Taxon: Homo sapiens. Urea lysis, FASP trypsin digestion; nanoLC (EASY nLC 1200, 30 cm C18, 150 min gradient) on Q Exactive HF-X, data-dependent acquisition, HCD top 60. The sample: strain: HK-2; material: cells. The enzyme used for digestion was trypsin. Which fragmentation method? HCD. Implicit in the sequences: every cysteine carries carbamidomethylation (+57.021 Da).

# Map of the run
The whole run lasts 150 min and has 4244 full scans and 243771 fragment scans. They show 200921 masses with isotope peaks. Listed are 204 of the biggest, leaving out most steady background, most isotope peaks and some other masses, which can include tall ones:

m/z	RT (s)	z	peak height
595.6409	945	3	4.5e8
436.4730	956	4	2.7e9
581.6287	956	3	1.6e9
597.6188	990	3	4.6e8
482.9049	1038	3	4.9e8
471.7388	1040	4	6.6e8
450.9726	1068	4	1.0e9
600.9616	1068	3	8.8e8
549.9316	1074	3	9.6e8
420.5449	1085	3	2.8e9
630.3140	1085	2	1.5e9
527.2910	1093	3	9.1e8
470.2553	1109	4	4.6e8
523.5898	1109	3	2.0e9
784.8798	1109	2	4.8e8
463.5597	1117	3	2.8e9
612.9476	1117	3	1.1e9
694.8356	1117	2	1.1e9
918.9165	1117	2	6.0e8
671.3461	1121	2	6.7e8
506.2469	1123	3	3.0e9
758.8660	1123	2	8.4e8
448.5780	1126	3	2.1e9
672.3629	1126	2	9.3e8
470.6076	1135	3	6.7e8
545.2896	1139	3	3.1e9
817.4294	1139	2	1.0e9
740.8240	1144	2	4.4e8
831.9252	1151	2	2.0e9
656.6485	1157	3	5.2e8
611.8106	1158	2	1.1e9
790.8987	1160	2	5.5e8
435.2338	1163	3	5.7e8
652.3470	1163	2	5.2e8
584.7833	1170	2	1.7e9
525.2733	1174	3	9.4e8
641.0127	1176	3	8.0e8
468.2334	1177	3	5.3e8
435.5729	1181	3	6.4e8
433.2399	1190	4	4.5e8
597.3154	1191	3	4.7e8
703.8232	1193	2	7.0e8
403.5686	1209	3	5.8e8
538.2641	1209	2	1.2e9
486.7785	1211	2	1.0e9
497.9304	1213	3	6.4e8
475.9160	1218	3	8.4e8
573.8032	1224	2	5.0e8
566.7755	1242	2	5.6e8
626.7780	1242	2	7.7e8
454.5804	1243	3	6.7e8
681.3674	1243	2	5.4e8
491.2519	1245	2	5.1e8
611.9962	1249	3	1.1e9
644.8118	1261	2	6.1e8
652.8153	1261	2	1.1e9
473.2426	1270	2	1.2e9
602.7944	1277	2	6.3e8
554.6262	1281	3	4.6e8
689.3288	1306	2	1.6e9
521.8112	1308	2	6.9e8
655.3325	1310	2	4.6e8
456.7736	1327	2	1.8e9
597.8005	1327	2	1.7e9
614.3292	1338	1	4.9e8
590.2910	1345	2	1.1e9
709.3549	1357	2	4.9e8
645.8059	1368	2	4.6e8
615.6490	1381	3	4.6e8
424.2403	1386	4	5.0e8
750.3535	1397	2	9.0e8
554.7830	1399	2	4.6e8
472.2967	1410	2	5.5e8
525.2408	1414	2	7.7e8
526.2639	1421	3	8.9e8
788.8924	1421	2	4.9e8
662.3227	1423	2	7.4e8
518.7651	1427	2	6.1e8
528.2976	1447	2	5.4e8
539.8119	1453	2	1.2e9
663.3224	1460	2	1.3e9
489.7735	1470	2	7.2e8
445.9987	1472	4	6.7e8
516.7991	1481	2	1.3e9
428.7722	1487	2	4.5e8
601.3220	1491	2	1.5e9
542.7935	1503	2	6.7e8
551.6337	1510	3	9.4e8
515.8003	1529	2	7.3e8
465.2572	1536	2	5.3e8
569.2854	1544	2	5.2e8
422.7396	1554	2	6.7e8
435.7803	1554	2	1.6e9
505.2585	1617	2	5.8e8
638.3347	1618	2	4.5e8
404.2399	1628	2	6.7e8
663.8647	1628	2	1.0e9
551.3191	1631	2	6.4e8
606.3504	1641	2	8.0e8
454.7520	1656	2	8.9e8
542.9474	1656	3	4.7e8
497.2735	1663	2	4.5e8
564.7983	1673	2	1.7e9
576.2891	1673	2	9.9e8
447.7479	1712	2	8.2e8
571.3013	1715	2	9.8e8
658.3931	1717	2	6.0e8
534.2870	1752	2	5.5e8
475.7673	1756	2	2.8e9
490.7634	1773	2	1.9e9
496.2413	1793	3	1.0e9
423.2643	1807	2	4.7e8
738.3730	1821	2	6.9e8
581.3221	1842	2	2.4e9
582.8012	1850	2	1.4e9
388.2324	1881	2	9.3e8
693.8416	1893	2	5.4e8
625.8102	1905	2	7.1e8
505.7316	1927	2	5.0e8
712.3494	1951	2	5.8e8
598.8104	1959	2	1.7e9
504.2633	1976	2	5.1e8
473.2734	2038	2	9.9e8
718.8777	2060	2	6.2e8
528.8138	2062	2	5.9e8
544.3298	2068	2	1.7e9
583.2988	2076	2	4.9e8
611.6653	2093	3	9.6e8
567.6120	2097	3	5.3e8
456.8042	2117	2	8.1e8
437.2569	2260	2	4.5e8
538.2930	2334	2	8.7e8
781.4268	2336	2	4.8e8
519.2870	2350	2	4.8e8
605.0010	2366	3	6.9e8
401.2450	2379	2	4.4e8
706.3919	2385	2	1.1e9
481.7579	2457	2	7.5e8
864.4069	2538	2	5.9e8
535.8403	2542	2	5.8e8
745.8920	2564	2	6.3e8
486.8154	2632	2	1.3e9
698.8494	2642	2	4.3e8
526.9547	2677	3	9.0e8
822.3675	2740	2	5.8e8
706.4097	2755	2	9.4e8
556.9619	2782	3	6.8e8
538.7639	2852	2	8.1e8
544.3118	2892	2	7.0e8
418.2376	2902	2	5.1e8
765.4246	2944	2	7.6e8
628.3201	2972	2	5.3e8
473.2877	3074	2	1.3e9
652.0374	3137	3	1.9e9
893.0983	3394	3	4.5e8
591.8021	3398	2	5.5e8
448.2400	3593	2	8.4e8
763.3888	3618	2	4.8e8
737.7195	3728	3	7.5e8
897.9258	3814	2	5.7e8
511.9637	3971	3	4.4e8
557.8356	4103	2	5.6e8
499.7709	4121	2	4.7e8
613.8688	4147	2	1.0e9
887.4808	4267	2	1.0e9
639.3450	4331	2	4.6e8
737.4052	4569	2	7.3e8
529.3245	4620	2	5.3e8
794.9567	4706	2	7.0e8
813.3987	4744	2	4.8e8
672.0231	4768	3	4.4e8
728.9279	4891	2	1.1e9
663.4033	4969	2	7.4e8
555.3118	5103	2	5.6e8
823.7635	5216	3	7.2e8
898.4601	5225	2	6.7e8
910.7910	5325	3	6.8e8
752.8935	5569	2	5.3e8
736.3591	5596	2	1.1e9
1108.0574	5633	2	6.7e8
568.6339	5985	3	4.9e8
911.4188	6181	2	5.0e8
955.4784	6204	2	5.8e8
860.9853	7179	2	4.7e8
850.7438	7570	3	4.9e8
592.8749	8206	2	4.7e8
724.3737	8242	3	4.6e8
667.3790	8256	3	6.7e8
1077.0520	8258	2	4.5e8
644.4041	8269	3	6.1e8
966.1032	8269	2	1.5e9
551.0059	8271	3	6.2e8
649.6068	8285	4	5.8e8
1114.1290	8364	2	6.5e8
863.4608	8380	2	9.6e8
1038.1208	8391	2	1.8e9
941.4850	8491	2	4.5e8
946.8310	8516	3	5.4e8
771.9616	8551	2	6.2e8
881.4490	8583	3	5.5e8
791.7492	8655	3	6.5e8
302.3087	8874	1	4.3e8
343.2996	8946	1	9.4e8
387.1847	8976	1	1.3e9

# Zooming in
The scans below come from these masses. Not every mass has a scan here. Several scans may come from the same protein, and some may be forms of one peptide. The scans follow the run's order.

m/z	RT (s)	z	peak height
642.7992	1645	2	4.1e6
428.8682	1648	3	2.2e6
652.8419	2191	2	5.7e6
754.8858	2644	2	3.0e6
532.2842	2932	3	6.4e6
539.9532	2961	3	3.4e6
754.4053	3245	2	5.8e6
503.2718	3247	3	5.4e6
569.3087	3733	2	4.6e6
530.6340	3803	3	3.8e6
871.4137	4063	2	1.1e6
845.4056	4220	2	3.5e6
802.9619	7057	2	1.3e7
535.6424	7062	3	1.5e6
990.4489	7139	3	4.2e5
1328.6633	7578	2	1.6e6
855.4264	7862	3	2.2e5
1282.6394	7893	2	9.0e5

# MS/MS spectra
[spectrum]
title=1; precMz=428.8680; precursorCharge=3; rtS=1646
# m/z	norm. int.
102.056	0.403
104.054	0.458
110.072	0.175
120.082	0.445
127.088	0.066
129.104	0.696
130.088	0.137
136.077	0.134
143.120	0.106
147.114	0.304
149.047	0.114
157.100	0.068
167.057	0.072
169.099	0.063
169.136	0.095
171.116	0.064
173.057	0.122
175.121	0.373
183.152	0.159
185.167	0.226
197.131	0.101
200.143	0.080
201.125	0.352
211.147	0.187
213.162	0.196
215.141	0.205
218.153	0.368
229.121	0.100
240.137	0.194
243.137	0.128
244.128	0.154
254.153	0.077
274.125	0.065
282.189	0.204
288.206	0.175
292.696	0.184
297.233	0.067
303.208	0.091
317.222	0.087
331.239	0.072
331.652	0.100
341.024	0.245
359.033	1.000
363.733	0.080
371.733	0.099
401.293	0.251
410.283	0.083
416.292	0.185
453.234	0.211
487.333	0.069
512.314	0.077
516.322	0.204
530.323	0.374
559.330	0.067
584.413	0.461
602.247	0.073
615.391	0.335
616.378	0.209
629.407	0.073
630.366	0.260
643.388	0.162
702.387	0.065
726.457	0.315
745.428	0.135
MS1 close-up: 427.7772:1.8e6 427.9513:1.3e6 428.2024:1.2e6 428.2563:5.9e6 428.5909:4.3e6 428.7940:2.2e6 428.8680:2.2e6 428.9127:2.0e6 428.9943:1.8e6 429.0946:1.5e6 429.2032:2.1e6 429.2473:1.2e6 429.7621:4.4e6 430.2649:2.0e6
Ranked matches: not identified

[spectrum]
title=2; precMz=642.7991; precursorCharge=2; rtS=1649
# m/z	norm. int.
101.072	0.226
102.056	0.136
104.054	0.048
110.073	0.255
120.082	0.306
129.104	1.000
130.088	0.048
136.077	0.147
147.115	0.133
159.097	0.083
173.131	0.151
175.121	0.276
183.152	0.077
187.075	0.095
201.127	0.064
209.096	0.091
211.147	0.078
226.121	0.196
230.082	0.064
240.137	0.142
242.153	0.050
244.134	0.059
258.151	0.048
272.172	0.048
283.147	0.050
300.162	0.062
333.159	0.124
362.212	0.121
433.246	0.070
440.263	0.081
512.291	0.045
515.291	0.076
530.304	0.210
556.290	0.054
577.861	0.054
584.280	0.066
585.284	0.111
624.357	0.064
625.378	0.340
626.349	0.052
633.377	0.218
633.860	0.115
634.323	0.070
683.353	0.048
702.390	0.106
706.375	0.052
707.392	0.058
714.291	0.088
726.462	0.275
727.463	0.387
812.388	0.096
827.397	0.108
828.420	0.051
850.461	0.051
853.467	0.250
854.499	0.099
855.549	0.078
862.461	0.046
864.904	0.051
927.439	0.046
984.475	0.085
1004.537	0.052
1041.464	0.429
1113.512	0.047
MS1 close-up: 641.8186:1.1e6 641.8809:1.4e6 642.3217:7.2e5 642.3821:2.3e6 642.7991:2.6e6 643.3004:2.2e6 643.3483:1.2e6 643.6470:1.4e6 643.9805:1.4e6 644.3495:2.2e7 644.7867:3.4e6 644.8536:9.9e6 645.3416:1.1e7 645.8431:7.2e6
Ranked matches: {"DKGGDEVMFMR": 0.80}
Fragment matches:
102.056: immonium E
104.054: immonium M
120.082: immonium F
175.121: y1
226.121: b2-H2O
244.134: b2
283.147: b3-H2O
584.280: y4
585.284: y10++
683.353: y5
812.388: y6
1041.464: y9

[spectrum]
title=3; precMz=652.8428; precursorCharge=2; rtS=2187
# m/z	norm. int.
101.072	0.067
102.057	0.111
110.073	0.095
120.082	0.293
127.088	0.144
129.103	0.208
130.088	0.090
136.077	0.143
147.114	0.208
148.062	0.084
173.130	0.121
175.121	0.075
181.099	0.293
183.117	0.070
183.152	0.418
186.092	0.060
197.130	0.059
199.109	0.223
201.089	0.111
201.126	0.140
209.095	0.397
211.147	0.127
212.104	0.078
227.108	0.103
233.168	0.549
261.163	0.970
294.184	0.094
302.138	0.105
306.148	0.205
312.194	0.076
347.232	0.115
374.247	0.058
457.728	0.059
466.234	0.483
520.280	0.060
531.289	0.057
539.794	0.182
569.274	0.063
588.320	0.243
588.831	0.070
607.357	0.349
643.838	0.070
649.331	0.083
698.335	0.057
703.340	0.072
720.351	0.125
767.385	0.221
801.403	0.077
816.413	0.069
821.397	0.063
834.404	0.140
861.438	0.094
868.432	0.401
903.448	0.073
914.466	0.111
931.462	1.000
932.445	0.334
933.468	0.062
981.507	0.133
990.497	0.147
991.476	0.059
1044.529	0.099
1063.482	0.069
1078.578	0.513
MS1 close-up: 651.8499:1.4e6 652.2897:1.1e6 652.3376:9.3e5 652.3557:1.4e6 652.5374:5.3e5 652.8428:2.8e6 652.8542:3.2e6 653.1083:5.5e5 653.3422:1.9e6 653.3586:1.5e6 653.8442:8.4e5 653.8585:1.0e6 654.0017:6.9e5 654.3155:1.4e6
Ranked matches: {"EPPLTCPYSLK": 0.99}
Fragment matches:
102.057: a1
129.103: y1-H2O
130.088: y1-NH3
136.077: immonium Y
147.114: y1
199.109: a2
209.095: b2-H2O
227.108: b2
294.184: int(PLT-H2O)
306.148: b3-H2O
312.194: int(PLT)
347.232: y3
520.280: b5-H2O
539.794: y9++
588.320: y10++
607.357: y5
643.838: prec-H2O++
698.335: b6
767.385: y6
868.432: y7
981.507: y8
1078.578: y9

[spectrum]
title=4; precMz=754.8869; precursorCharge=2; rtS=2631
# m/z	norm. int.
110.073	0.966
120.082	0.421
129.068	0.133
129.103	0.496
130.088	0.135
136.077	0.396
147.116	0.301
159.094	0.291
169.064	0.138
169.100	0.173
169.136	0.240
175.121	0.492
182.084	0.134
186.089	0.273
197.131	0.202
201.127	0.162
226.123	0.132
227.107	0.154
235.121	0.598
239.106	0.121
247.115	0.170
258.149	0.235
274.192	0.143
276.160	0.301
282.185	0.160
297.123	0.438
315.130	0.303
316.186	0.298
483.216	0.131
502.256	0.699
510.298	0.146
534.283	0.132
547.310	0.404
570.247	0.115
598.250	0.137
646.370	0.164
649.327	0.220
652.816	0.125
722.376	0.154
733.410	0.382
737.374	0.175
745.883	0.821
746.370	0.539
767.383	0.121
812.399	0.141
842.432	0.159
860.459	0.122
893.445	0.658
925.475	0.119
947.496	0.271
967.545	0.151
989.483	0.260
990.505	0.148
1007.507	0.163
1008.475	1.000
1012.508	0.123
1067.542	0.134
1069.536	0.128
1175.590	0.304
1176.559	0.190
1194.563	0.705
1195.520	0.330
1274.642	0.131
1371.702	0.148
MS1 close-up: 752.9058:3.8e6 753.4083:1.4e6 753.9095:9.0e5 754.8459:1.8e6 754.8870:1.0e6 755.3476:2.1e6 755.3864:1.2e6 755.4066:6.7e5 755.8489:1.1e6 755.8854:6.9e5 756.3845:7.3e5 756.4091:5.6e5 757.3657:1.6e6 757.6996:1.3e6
Ranked matches: {"HPVYSLYFPEEK": 0.99}
Fragment matches:
110.073: immonium H
120.082: immonium F
129.103: y1-H2O
130.088: y1-NH3
136.077: immonium Y
147.116: y1
235.121: b2
258.149: y2-H2O
276.160: y2
502.256: y4
649.327: y5
745.883: prec-H2O++
746.370: prec-NH3++
812.399: y6
842.432: b7-H2O
925.475: y7
1007.507: b8
1012.508: y8
1274.642: y10
1371.702: y11

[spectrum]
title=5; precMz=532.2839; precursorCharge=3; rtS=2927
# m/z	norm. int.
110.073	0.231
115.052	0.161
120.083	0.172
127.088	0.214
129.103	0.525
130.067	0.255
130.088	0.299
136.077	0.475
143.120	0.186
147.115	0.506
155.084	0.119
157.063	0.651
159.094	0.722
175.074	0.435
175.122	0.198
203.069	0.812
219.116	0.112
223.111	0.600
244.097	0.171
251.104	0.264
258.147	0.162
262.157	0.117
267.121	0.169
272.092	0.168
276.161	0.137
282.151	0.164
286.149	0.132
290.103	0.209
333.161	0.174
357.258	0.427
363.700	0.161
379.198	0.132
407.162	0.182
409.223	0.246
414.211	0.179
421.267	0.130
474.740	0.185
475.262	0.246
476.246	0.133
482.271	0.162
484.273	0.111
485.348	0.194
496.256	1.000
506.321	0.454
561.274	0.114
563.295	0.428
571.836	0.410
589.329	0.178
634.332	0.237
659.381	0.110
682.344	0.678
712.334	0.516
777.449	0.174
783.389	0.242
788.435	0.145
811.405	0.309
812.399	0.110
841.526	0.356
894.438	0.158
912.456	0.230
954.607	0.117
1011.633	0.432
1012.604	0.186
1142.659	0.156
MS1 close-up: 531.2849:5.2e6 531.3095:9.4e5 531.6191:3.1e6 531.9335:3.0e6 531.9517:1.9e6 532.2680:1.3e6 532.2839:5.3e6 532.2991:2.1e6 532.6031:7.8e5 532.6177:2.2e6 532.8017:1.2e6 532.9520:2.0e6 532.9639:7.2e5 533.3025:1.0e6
Ranked matches: {"SDSYMGLDQIKPLK": 0.99}
Fragment matches:
129.103: y1-H2O
130.088: y1-NH3
136.077: immonium Y
147.115: y1
175.074: a2
203.069: b2
272.092: b3-H2O
290.103: b3
357.258: y3
421.267: y7++
485.348: y4
506.321: y9++
571.836: y10++
841.526: y7
954.607: y8
1011.633: y9
1142.659: y10

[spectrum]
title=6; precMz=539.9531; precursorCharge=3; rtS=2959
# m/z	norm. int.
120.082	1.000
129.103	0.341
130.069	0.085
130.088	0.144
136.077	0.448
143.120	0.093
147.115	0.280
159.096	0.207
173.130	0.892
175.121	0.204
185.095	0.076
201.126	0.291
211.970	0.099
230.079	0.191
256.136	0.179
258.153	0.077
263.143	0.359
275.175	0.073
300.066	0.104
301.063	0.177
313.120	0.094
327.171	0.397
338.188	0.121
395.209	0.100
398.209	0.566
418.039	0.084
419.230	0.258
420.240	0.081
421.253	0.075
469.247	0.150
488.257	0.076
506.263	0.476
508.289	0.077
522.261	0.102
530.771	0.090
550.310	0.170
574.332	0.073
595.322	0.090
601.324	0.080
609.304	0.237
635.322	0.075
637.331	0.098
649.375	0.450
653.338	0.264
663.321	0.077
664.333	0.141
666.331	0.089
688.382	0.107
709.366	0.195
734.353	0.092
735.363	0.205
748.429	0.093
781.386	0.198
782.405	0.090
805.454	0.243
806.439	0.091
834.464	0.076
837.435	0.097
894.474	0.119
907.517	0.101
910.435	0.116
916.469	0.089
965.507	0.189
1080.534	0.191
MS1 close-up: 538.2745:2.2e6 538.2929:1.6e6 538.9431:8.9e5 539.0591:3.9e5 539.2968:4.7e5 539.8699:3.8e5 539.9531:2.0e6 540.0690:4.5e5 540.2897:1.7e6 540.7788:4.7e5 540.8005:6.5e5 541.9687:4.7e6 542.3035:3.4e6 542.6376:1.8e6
Ranked matches: {"SLSLHGIEGAFSGSGAK": 0.99}
Fragment matches:
120.082: immonium F
129.103: y1-H2O
130.088: y1-NH3
147.115: y1
173.130: a2
201.126: b2
275.175: y3
327.171: y7++
338.188: int(SLH)
395.209: int(SLHG)
419.230: y5
488.257: y6-H2O
506.263: y6
595.322: b6
609.304: y13++
635.322: y7-H2O
653.338: y7
663.321: b14-H2O++
709.366: y15++
781.386: y9
894.474: b9
910.435: y10
965.507: b10
1080.534: y12

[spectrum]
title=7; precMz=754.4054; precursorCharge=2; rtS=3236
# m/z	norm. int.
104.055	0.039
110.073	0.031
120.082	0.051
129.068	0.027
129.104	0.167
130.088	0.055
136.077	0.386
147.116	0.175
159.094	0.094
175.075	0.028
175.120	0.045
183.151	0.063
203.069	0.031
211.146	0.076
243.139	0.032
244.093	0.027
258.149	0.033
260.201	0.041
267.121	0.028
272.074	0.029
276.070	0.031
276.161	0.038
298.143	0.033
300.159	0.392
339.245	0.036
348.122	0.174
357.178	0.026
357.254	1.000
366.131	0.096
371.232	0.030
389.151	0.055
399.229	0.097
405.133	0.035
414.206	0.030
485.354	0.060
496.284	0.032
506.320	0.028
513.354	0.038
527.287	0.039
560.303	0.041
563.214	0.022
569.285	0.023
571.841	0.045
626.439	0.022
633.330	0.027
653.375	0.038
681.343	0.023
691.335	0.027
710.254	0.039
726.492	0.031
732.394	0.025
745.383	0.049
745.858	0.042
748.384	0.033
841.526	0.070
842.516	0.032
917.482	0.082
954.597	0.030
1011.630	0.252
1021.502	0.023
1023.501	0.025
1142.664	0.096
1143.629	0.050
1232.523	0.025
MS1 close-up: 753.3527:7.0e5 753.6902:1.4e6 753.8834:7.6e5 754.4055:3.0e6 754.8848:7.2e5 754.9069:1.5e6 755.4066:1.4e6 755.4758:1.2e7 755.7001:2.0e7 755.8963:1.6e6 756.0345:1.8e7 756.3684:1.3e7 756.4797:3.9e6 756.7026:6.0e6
Compared with scan 5, the neutral mass is about 87.03 Da lighter. Shared peaks include scan 5's y3, y4, y7, y8, y9, y9++, y10 and y10++. Moved by the same mass: scan 5's b3 to 203.069 (b2 here).
Ranked matches: {"DSYMGLDQIKPLK": 0.99}
Fragment matches:
104.055: immonium M
129.104: y1-H2O
130.088: y1-NH3
136.077: immonium Y
147.116: y1
175.075: a2
183.151: int(PL-CO)
203.069: b2
211.146: int(PL)
260.201: y2
339.245: y3-H2O
348.122: b3-H2O
357.254: y3
366.131: b3
414.206: int(GLDQ)
485.354: y4
506.320: y9++
571.841: y10++
653.375: y11++
681.343: b12++
726.492: y6
745.383: prec-H2O++
841.526: y7
954.597: y8
1011.630: y9
1142.664: y10

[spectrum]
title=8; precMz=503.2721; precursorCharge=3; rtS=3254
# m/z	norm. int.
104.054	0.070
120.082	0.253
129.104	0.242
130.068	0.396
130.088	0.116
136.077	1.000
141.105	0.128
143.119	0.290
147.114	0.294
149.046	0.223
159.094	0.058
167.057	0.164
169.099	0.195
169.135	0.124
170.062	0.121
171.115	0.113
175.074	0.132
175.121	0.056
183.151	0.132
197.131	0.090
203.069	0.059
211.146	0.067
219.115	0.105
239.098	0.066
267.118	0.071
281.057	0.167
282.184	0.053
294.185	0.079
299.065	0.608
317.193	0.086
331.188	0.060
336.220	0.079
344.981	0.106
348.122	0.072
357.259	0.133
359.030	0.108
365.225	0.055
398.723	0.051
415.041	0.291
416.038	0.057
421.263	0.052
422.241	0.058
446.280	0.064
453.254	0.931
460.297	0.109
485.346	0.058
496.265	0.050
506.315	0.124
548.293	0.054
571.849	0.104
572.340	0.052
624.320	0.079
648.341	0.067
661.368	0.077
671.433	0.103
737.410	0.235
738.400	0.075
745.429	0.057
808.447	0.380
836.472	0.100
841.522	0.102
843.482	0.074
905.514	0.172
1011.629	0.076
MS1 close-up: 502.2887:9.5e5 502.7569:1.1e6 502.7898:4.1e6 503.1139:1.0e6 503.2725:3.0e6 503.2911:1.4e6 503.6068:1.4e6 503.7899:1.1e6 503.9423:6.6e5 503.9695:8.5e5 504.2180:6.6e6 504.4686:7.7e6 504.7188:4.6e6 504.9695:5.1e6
Same neutral mass as scan 7, at another charge and at about the same time. Shared peaks include that scan's b2, y1, y3, y4, y7, y9, y9++ and y10++.
Ranked matches: {"DSYMGLDQIKPLK": 0.80}
Fragment matches:
104.054: immonium M
129.104: y1-H2O
130.088: y1-NH3
136.077: immonium Y
147.114: y1
175.074: a2
203.069: b2
348.122: b3-H2O
357.259: y3
421.263: y7++
485.346: y4
506.315: y9++
571.849: y10++
841.522: y7
1011.629: y9

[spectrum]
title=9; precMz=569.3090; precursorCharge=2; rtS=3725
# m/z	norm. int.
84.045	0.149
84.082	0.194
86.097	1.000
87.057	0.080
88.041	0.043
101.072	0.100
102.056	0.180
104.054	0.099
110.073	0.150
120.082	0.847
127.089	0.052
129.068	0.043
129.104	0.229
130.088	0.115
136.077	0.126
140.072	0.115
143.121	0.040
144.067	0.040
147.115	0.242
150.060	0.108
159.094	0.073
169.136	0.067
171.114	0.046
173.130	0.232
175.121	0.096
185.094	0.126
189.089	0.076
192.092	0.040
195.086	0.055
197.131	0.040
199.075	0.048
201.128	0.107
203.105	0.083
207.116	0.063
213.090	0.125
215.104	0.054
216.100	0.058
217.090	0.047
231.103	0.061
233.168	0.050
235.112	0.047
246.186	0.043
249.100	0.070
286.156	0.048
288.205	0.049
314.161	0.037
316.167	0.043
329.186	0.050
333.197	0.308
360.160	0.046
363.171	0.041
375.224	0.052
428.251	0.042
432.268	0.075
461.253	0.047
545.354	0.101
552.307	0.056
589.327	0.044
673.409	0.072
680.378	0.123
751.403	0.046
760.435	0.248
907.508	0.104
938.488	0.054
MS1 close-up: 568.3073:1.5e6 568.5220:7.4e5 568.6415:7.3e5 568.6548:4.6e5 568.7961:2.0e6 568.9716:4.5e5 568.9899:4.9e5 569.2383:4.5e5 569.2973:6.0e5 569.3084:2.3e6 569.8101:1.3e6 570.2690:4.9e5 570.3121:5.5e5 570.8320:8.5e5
Ranked matches: {"ETFSQLVWK": 0.99}
Fragment matches:
84.045: immonium E-H2O
84.082: immonium K-NH3
86.097: immonium L/I
101.072: immonium Q
102.056: a1
120.082: immonium F
129.104: y1-H2O
130.088: y1-NH3
147.115: y1
159.094: immonium W
203.105: a2
207.116: int(FS-CO)
213.090: b2-H2O
216.100: int(SQ)
231.103: b2
235.112: int(FS)
316.167: y2-NH3
329.186: int(SQL)
333.197: y2
360.160: b3-H2O
363.171: int(FSQ)
432.268: y3
545.354: y4
673.409: y5
760.435: y6
907.508: y7

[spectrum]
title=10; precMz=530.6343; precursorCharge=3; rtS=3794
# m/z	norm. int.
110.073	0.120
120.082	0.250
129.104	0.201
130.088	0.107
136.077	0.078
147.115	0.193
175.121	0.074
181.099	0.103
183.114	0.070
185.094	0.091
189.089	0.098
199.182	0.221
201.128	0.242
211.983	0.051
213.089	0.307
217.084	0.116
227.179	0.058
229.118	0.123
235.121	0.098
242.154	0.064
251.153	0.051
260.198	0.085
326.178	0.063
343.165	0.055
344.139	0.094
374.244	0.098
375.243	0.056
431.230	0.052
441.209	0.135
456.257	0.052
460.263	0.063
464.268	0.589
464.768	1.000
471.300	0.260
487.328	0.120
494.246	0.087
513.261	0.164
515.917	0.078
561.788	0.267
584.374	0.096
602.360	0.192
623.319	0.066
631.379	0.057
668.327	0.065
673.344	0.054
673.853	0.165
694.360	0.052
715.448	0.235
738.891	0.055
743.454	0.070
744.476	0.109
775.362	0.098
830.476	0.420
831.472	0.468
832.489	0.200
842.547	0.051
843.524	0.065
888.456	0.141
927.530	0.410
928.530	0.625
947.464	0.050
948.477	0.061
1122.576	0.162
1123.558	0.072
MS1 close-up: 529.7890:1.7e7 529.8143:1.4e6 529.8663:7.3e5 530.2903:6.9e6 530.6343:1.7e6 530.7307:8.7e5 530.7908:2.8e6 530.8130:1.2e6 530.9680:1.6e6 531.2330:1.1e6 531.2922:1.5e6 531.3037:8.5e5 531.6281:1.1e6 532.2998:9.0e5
Ranked matches: {"LLQLPHIEEDNLR": 0.90}
Fragment matches:
110.073: immonium H
175.121: y1
199.182: a2
227.179: b2
343.165: int(DNL)
513.261: y8++
561.788: y9++
673.853: y11-NH3++
775.362: y6
888.456: y7
1122.576: y9

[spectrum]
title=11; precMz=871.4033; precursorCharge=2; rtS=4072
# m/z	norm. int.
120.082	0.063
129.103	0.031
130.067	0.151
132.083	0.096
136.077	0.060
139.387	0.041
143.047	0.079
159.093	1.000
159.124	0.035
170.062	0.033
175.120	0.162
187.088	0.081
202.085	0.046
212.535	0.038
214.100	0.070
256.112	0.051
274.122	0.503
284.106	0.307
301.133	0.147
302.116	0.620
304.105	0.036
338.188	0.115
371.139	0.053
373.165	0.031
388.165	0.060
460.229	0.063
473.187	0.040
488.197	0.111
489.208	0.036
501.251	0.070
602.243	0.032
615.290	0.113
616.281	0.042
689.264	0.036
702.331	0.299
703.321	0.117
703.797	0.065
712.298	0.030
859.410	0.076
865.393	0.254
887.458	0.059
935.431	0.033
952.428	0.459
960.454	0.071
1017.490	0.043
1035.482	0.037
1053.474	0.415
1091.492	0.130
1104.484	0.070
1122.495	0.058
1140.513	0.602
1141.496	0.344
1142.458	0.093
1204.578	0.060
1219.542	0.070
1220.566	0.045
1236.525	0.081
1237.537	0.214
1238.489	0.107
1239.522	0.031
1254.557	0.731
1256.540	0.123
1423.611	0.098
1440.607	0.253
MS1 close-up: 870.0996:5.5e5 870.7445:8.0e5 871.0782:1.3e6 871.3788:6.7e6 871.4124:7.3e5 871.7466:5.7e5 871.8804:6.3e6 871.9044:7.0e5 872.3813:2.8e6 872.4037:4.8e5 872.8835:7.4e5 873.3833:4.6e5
Ranked matches: not identified

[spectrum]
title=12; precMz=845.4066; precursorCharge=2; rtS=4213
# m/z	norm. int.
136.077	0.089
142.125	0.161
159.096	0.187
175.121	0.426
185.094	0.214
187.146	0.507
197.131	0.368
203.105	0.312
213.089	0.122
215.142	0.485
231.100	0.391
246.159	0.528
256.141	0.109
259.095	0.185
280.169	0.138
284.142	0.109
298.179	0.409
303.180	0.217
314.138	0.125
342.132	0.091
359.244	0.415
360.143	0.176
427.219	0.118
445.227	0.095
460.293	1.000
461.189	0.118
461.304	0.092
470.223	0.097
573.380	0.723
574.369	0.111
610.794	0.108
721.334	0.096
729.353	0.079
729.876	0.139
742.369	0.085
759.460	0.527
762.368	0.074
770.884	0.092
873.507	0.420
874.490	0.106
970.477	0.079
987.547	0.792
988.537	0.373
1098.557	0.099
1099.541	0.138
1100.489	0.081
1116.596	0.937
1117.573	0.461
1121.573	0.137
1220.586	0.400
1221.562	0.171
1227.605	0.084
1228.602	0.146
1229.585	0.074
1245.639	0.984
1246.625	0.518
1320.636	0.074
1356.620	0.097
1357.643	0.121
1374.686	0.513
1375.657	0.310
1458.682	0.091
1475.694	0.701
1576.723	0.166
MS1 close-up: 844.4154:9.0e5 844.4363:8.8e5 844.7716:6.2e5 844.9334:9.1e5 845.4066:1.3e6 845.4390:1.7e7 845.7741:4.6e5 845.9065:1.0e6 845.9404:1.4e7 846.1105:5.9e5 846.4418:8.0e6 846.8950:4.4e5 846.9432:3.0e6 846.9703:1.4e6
Ranked matches: {"WPWPQNFQTSDQR": 0.40}
Fragment matches:
159.096: immonium W
175.121: y1
284.142: b2
303.180: y2
470.223: b3
610.794: y10++
1220.586: y10

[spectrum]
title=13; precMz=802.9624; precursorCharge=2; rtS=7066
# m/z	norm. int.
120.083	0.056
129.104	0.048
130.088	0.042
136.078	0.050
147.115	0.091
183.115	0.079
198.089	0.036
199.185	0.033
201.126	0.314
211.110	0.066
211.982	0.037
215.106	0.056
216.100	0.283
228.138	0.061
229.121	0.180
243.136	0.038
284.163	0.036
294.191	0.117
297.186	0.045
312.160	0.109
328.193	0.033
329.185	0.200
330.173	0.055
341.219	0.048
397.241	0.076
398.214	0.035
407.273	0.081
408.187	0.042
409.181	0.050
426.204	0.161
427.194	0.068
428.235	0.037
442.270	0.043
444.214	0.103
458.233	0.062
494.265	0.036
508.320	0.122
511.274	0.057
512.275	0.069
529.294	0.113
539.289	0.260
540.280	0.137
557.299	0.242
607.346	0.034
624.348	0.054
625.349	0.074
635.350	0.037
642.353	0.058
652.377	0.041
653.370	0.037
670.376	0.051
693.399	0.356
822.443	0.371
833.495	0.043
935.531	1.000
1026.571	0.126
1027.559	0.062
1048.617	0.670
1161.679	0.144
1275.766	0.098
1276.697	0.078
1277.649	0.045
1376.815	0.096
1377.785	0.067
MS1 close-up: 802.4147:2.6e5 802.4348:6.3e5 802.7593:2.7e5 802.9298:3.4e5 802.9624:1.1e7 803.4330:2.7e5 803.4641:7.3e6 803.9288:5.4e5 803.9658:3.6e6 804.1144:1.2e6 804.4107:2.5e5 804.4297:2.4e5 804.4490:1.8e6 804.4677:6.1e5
Ranked matches: {"INTDLLPTSYQLVK": 0.90}
Fragment matches:
129.104: y1-H2O
130.088: y1-NH3
136.078: immonium Y
147.115: y1
198.089: int(NT-H2O)
201.126: int(DL-CO)
211.110: b2-NH3
216.100: int(NT)
228.138: b2
229.121: int(DL)
312.160: b3-NH3
329.185: b3
426.204: b4-H2O
427.194: b4-NH3
444.214: b4
539.289: b5-H2O
540.280: b5-NH3
557.299: b5
652.377: b6-H2O
670.376: b6
935.531: y8
1048.617: y9
1377.785: y12

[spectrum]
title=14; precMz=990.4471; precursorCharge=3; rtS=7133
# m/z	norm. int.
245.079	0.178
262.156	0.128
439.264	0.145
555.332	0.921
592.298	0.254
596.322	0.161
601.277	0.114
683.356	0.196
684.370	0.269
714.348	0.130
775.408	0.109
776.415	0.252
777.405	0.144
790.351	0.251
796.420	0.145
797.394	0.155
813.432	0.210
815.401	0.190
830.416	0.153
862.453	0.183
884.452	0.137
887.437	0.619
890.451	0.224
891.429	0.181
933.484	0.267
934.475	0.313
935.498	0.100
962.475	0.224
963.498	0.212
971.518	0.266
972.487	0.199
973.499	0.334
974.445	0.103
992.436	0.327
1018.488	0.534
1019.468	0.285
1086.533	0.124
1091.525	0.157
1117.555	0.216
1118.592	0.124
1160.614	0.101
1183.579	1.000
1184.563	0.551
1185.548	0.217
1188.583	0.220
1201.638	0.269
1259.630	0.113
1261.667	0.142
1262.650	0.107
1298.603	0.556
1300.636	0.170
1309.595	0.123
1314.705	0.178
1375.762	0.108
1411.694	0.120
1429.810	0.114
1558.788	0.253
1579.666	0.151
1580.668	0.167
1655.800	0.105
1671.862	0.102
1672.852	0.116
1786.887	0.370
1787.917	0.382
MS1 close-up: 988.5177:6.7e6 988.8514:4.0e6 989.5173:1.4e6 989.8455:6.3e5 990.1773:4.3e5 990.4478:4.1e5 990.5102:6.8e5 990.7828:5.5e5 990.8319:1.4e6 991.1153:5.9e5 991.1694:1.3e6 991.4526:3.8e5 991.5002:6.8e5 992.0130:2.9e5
Ranked matches: {"RAEEDLTFEEDDEMAAVMGFSGFGSTK": 0.90}
Fragment matches:
596.322: y6
683.356: y7
714.348: b6
797.394: b7-H2O
815.401: b7
830.416: y8
887.437: y9
934.475: a8
962.475: b8
1018.488: y10
1091.525: b9
1117.555: y11
1188.583: y12
1259.630: y13
1579.666: b13
1580.668: b13 iso1

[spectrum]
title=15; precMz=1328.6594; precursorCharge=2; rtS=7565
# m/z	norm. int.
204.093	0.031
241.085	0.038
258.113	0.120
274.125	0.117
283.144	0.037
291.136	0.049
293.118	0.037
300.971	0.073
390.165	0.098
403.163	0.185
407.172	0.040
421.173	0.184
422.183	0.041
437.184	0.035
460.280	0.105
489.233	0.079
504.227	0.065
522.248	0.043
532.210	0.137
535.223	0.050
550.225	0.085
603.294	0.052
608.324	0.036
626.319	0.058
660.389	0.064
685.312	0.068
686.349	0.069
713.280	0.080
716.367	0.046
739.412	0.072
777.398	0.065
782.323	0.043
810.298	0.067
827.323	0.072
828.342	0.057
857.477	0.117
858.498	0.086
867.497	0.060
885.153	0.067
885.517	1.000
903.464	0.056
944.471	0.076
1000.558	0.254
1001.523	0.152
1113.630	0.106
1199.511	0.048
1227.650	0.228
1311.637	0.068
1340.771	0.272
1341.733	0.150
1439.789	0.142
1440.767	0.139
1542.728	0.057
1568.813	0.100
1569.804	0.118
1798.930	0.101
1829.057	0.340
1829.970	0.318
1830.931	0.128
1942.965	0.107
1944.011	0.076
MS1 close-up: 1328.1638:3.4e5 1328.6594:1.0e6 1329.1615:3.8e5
Ranked matches: {"EYQEYNPYEVLN[Deamidated]LDPGATVAEIK": 0.60}
Fragment matches:
293.118: b2
403.163: b3-H2O
421.173: b3
460.280: y4
532.210: b4-H2O
550.225: b4
660.389: y6
713.280: b5
810.298: b6-NH3
827.323: b6
867.497: y9-H2O
885.517: y9
1113.630: y11
1341.733: y13
1440.767: y14
1829.970: y17
1944.011: y18

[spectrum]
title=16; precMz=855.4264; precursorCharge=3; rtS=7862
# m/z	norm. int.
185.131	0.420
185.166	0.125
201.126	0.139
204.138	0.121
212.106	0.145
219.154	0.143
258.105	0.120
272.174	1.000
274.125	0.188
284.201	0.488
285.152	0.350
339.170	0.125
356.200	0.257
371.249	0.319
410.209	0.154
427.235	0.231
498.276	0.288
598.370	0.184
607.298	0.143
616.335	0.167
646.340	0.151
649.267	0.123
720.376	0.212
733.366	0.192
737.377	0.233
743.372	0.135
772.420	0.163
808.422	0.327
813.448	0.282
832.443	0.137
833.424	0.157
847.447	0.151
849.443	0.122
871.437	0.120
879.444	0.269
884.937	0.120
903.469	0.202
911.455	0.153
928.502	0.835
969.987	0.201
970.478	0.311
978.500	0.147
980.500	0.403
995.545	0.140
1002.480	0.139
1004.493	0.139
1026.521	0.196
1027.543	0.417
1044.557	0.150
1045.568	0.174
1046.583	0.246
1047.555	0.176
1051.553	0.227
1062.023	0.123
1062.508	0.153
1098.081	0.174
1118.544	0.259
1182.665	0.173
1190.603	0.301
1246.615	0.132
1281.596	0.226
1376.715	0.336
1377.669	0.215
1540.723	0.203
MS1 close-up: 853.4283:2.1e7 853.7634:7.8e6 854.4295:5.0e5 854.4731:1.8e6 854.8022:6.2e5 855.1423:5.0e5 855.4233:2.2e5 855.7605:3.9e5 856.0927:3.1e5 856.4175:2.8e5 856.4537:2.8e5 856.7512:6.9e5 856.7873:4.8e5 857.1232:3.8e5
Ranked matches: {"ALVIGGEACMWGEYVDNTNLVPR": 0.90}
Fragment matches:
185.131: b2
272.174: y2
284.201: b3
371.249: y3
598.370: y5
813.448: y7
871.437: b9
911.455: y8-NH3
928.502: y8
1002.480: b10
1027.543: y9
1190.603: y10

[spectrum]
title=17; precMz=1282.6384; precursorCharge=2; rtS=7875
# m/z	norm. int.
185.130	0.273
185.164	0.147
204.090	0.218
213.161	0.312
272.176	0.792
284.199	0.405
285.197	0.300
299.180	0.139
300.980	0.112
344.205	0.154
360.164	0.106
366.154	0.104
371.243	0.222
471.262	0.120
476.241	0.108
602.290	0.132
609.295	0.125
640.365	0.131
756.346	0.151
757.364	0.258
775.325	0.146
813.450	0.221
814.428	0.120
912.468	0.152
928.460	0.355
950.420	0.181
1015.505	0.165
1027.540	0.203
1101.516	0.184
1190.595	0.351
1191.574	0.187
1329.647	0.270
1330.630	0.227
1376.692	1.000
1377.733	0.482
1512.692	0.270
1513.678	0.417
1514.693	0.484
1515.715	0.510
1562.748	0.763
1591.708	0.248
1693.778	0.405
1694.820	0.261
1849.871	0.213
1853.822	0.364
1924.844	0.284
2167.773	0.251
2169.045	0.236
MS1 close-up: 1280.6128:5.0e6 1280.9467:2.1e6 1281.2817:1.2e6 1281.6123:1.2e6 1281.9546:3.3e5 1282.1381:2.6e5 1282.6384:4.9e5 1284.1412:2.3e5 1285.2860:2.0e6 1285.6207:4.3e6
Same neutral mass as scan 16, in a different charge state and at about the same time. Recurring here: that scan's b2, b3, y2, y3, y7, y9 and y10.
Ranked matches: {"ALVIGGEACMWGEYVDNTNLVPR": 0.99}
Fragment matches:
185.130: b2
272.176: y2
284.199: b3
371.243: y3
640.365: b7
813.450: y7
1027.540: y9
1190.595: y10
1376.692: y12
1562.748: y13
1693.778: y14
1853.822: y15
1924.844: y16

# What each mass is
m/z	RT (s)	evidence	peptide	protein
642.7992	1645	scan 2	DKGGDEVMFMR (uncertain)	SEC63, if the peptide is right
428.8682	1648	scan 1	unlabelled	-
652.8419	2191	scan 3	EPPLTCPYSLK	SEC63
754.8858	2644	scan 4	HPVYSLYFPEEK	SEC63
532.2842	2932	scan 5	SDSYMGLDQIKPLK	SEC63
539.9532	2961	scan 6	SLSLHGIEGAFSGSGAK	CNDP2
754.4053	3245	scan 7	DSYMGLDQIKPLK	SEC63
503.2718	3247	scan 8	DSYMGLDQIKPLK (uncertain)	SEC63, if the peptide is right
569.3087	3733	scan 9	ETFSQLVWK	HEXA
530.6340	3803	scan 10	LLQLPHIEEDNLR	SEC63
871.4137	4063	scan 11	unlabelled	-
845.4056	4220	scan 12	WPWPQNFQTSDQR (only a guess)	HEXA, if the peptide is right
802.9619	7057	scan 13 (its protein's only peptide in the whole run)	INTDLLPTSYQLVK	DSEL (rests on one peptide)
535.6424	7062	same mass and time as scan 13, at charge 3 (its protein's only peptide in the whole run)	INTDLLPTSYQLVK	DSEL (rests on one peptide)
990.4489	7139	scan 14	RAEEDLTFEEDDEMAAVMGFSGFGSTK	ZMAT2
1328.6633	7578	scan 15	EYQEYNPYEVLN[Deamidated]LDPGATVAEIK (uncertain)	SEC63, if the peptide is right
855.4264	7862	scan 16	ALVIGGEACMWGEYVDNTNLVPR	HEXA
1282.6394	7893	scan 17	ALVIGGEACMWGEYVDNTNLVPR	HEXA

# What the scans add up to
- Scans 3, 4, 5, 7 and 10: 5 peptides of Translocation protein SEC63 homolog (SEC63, Q9UGP8). These scans cover residues 290-300, 384-396, 636-647 and 700-713 of its 760 residues. Scans 2, 8 and 15 may belong here too.
- Scans 9, 16 and 17: 2 peptides of Beta-hexosaminidase subunit alpha (HEXA, P06865). These scans cover residues 140-148 and 450-472 of its 529 residues. Scan 12 may belong here too.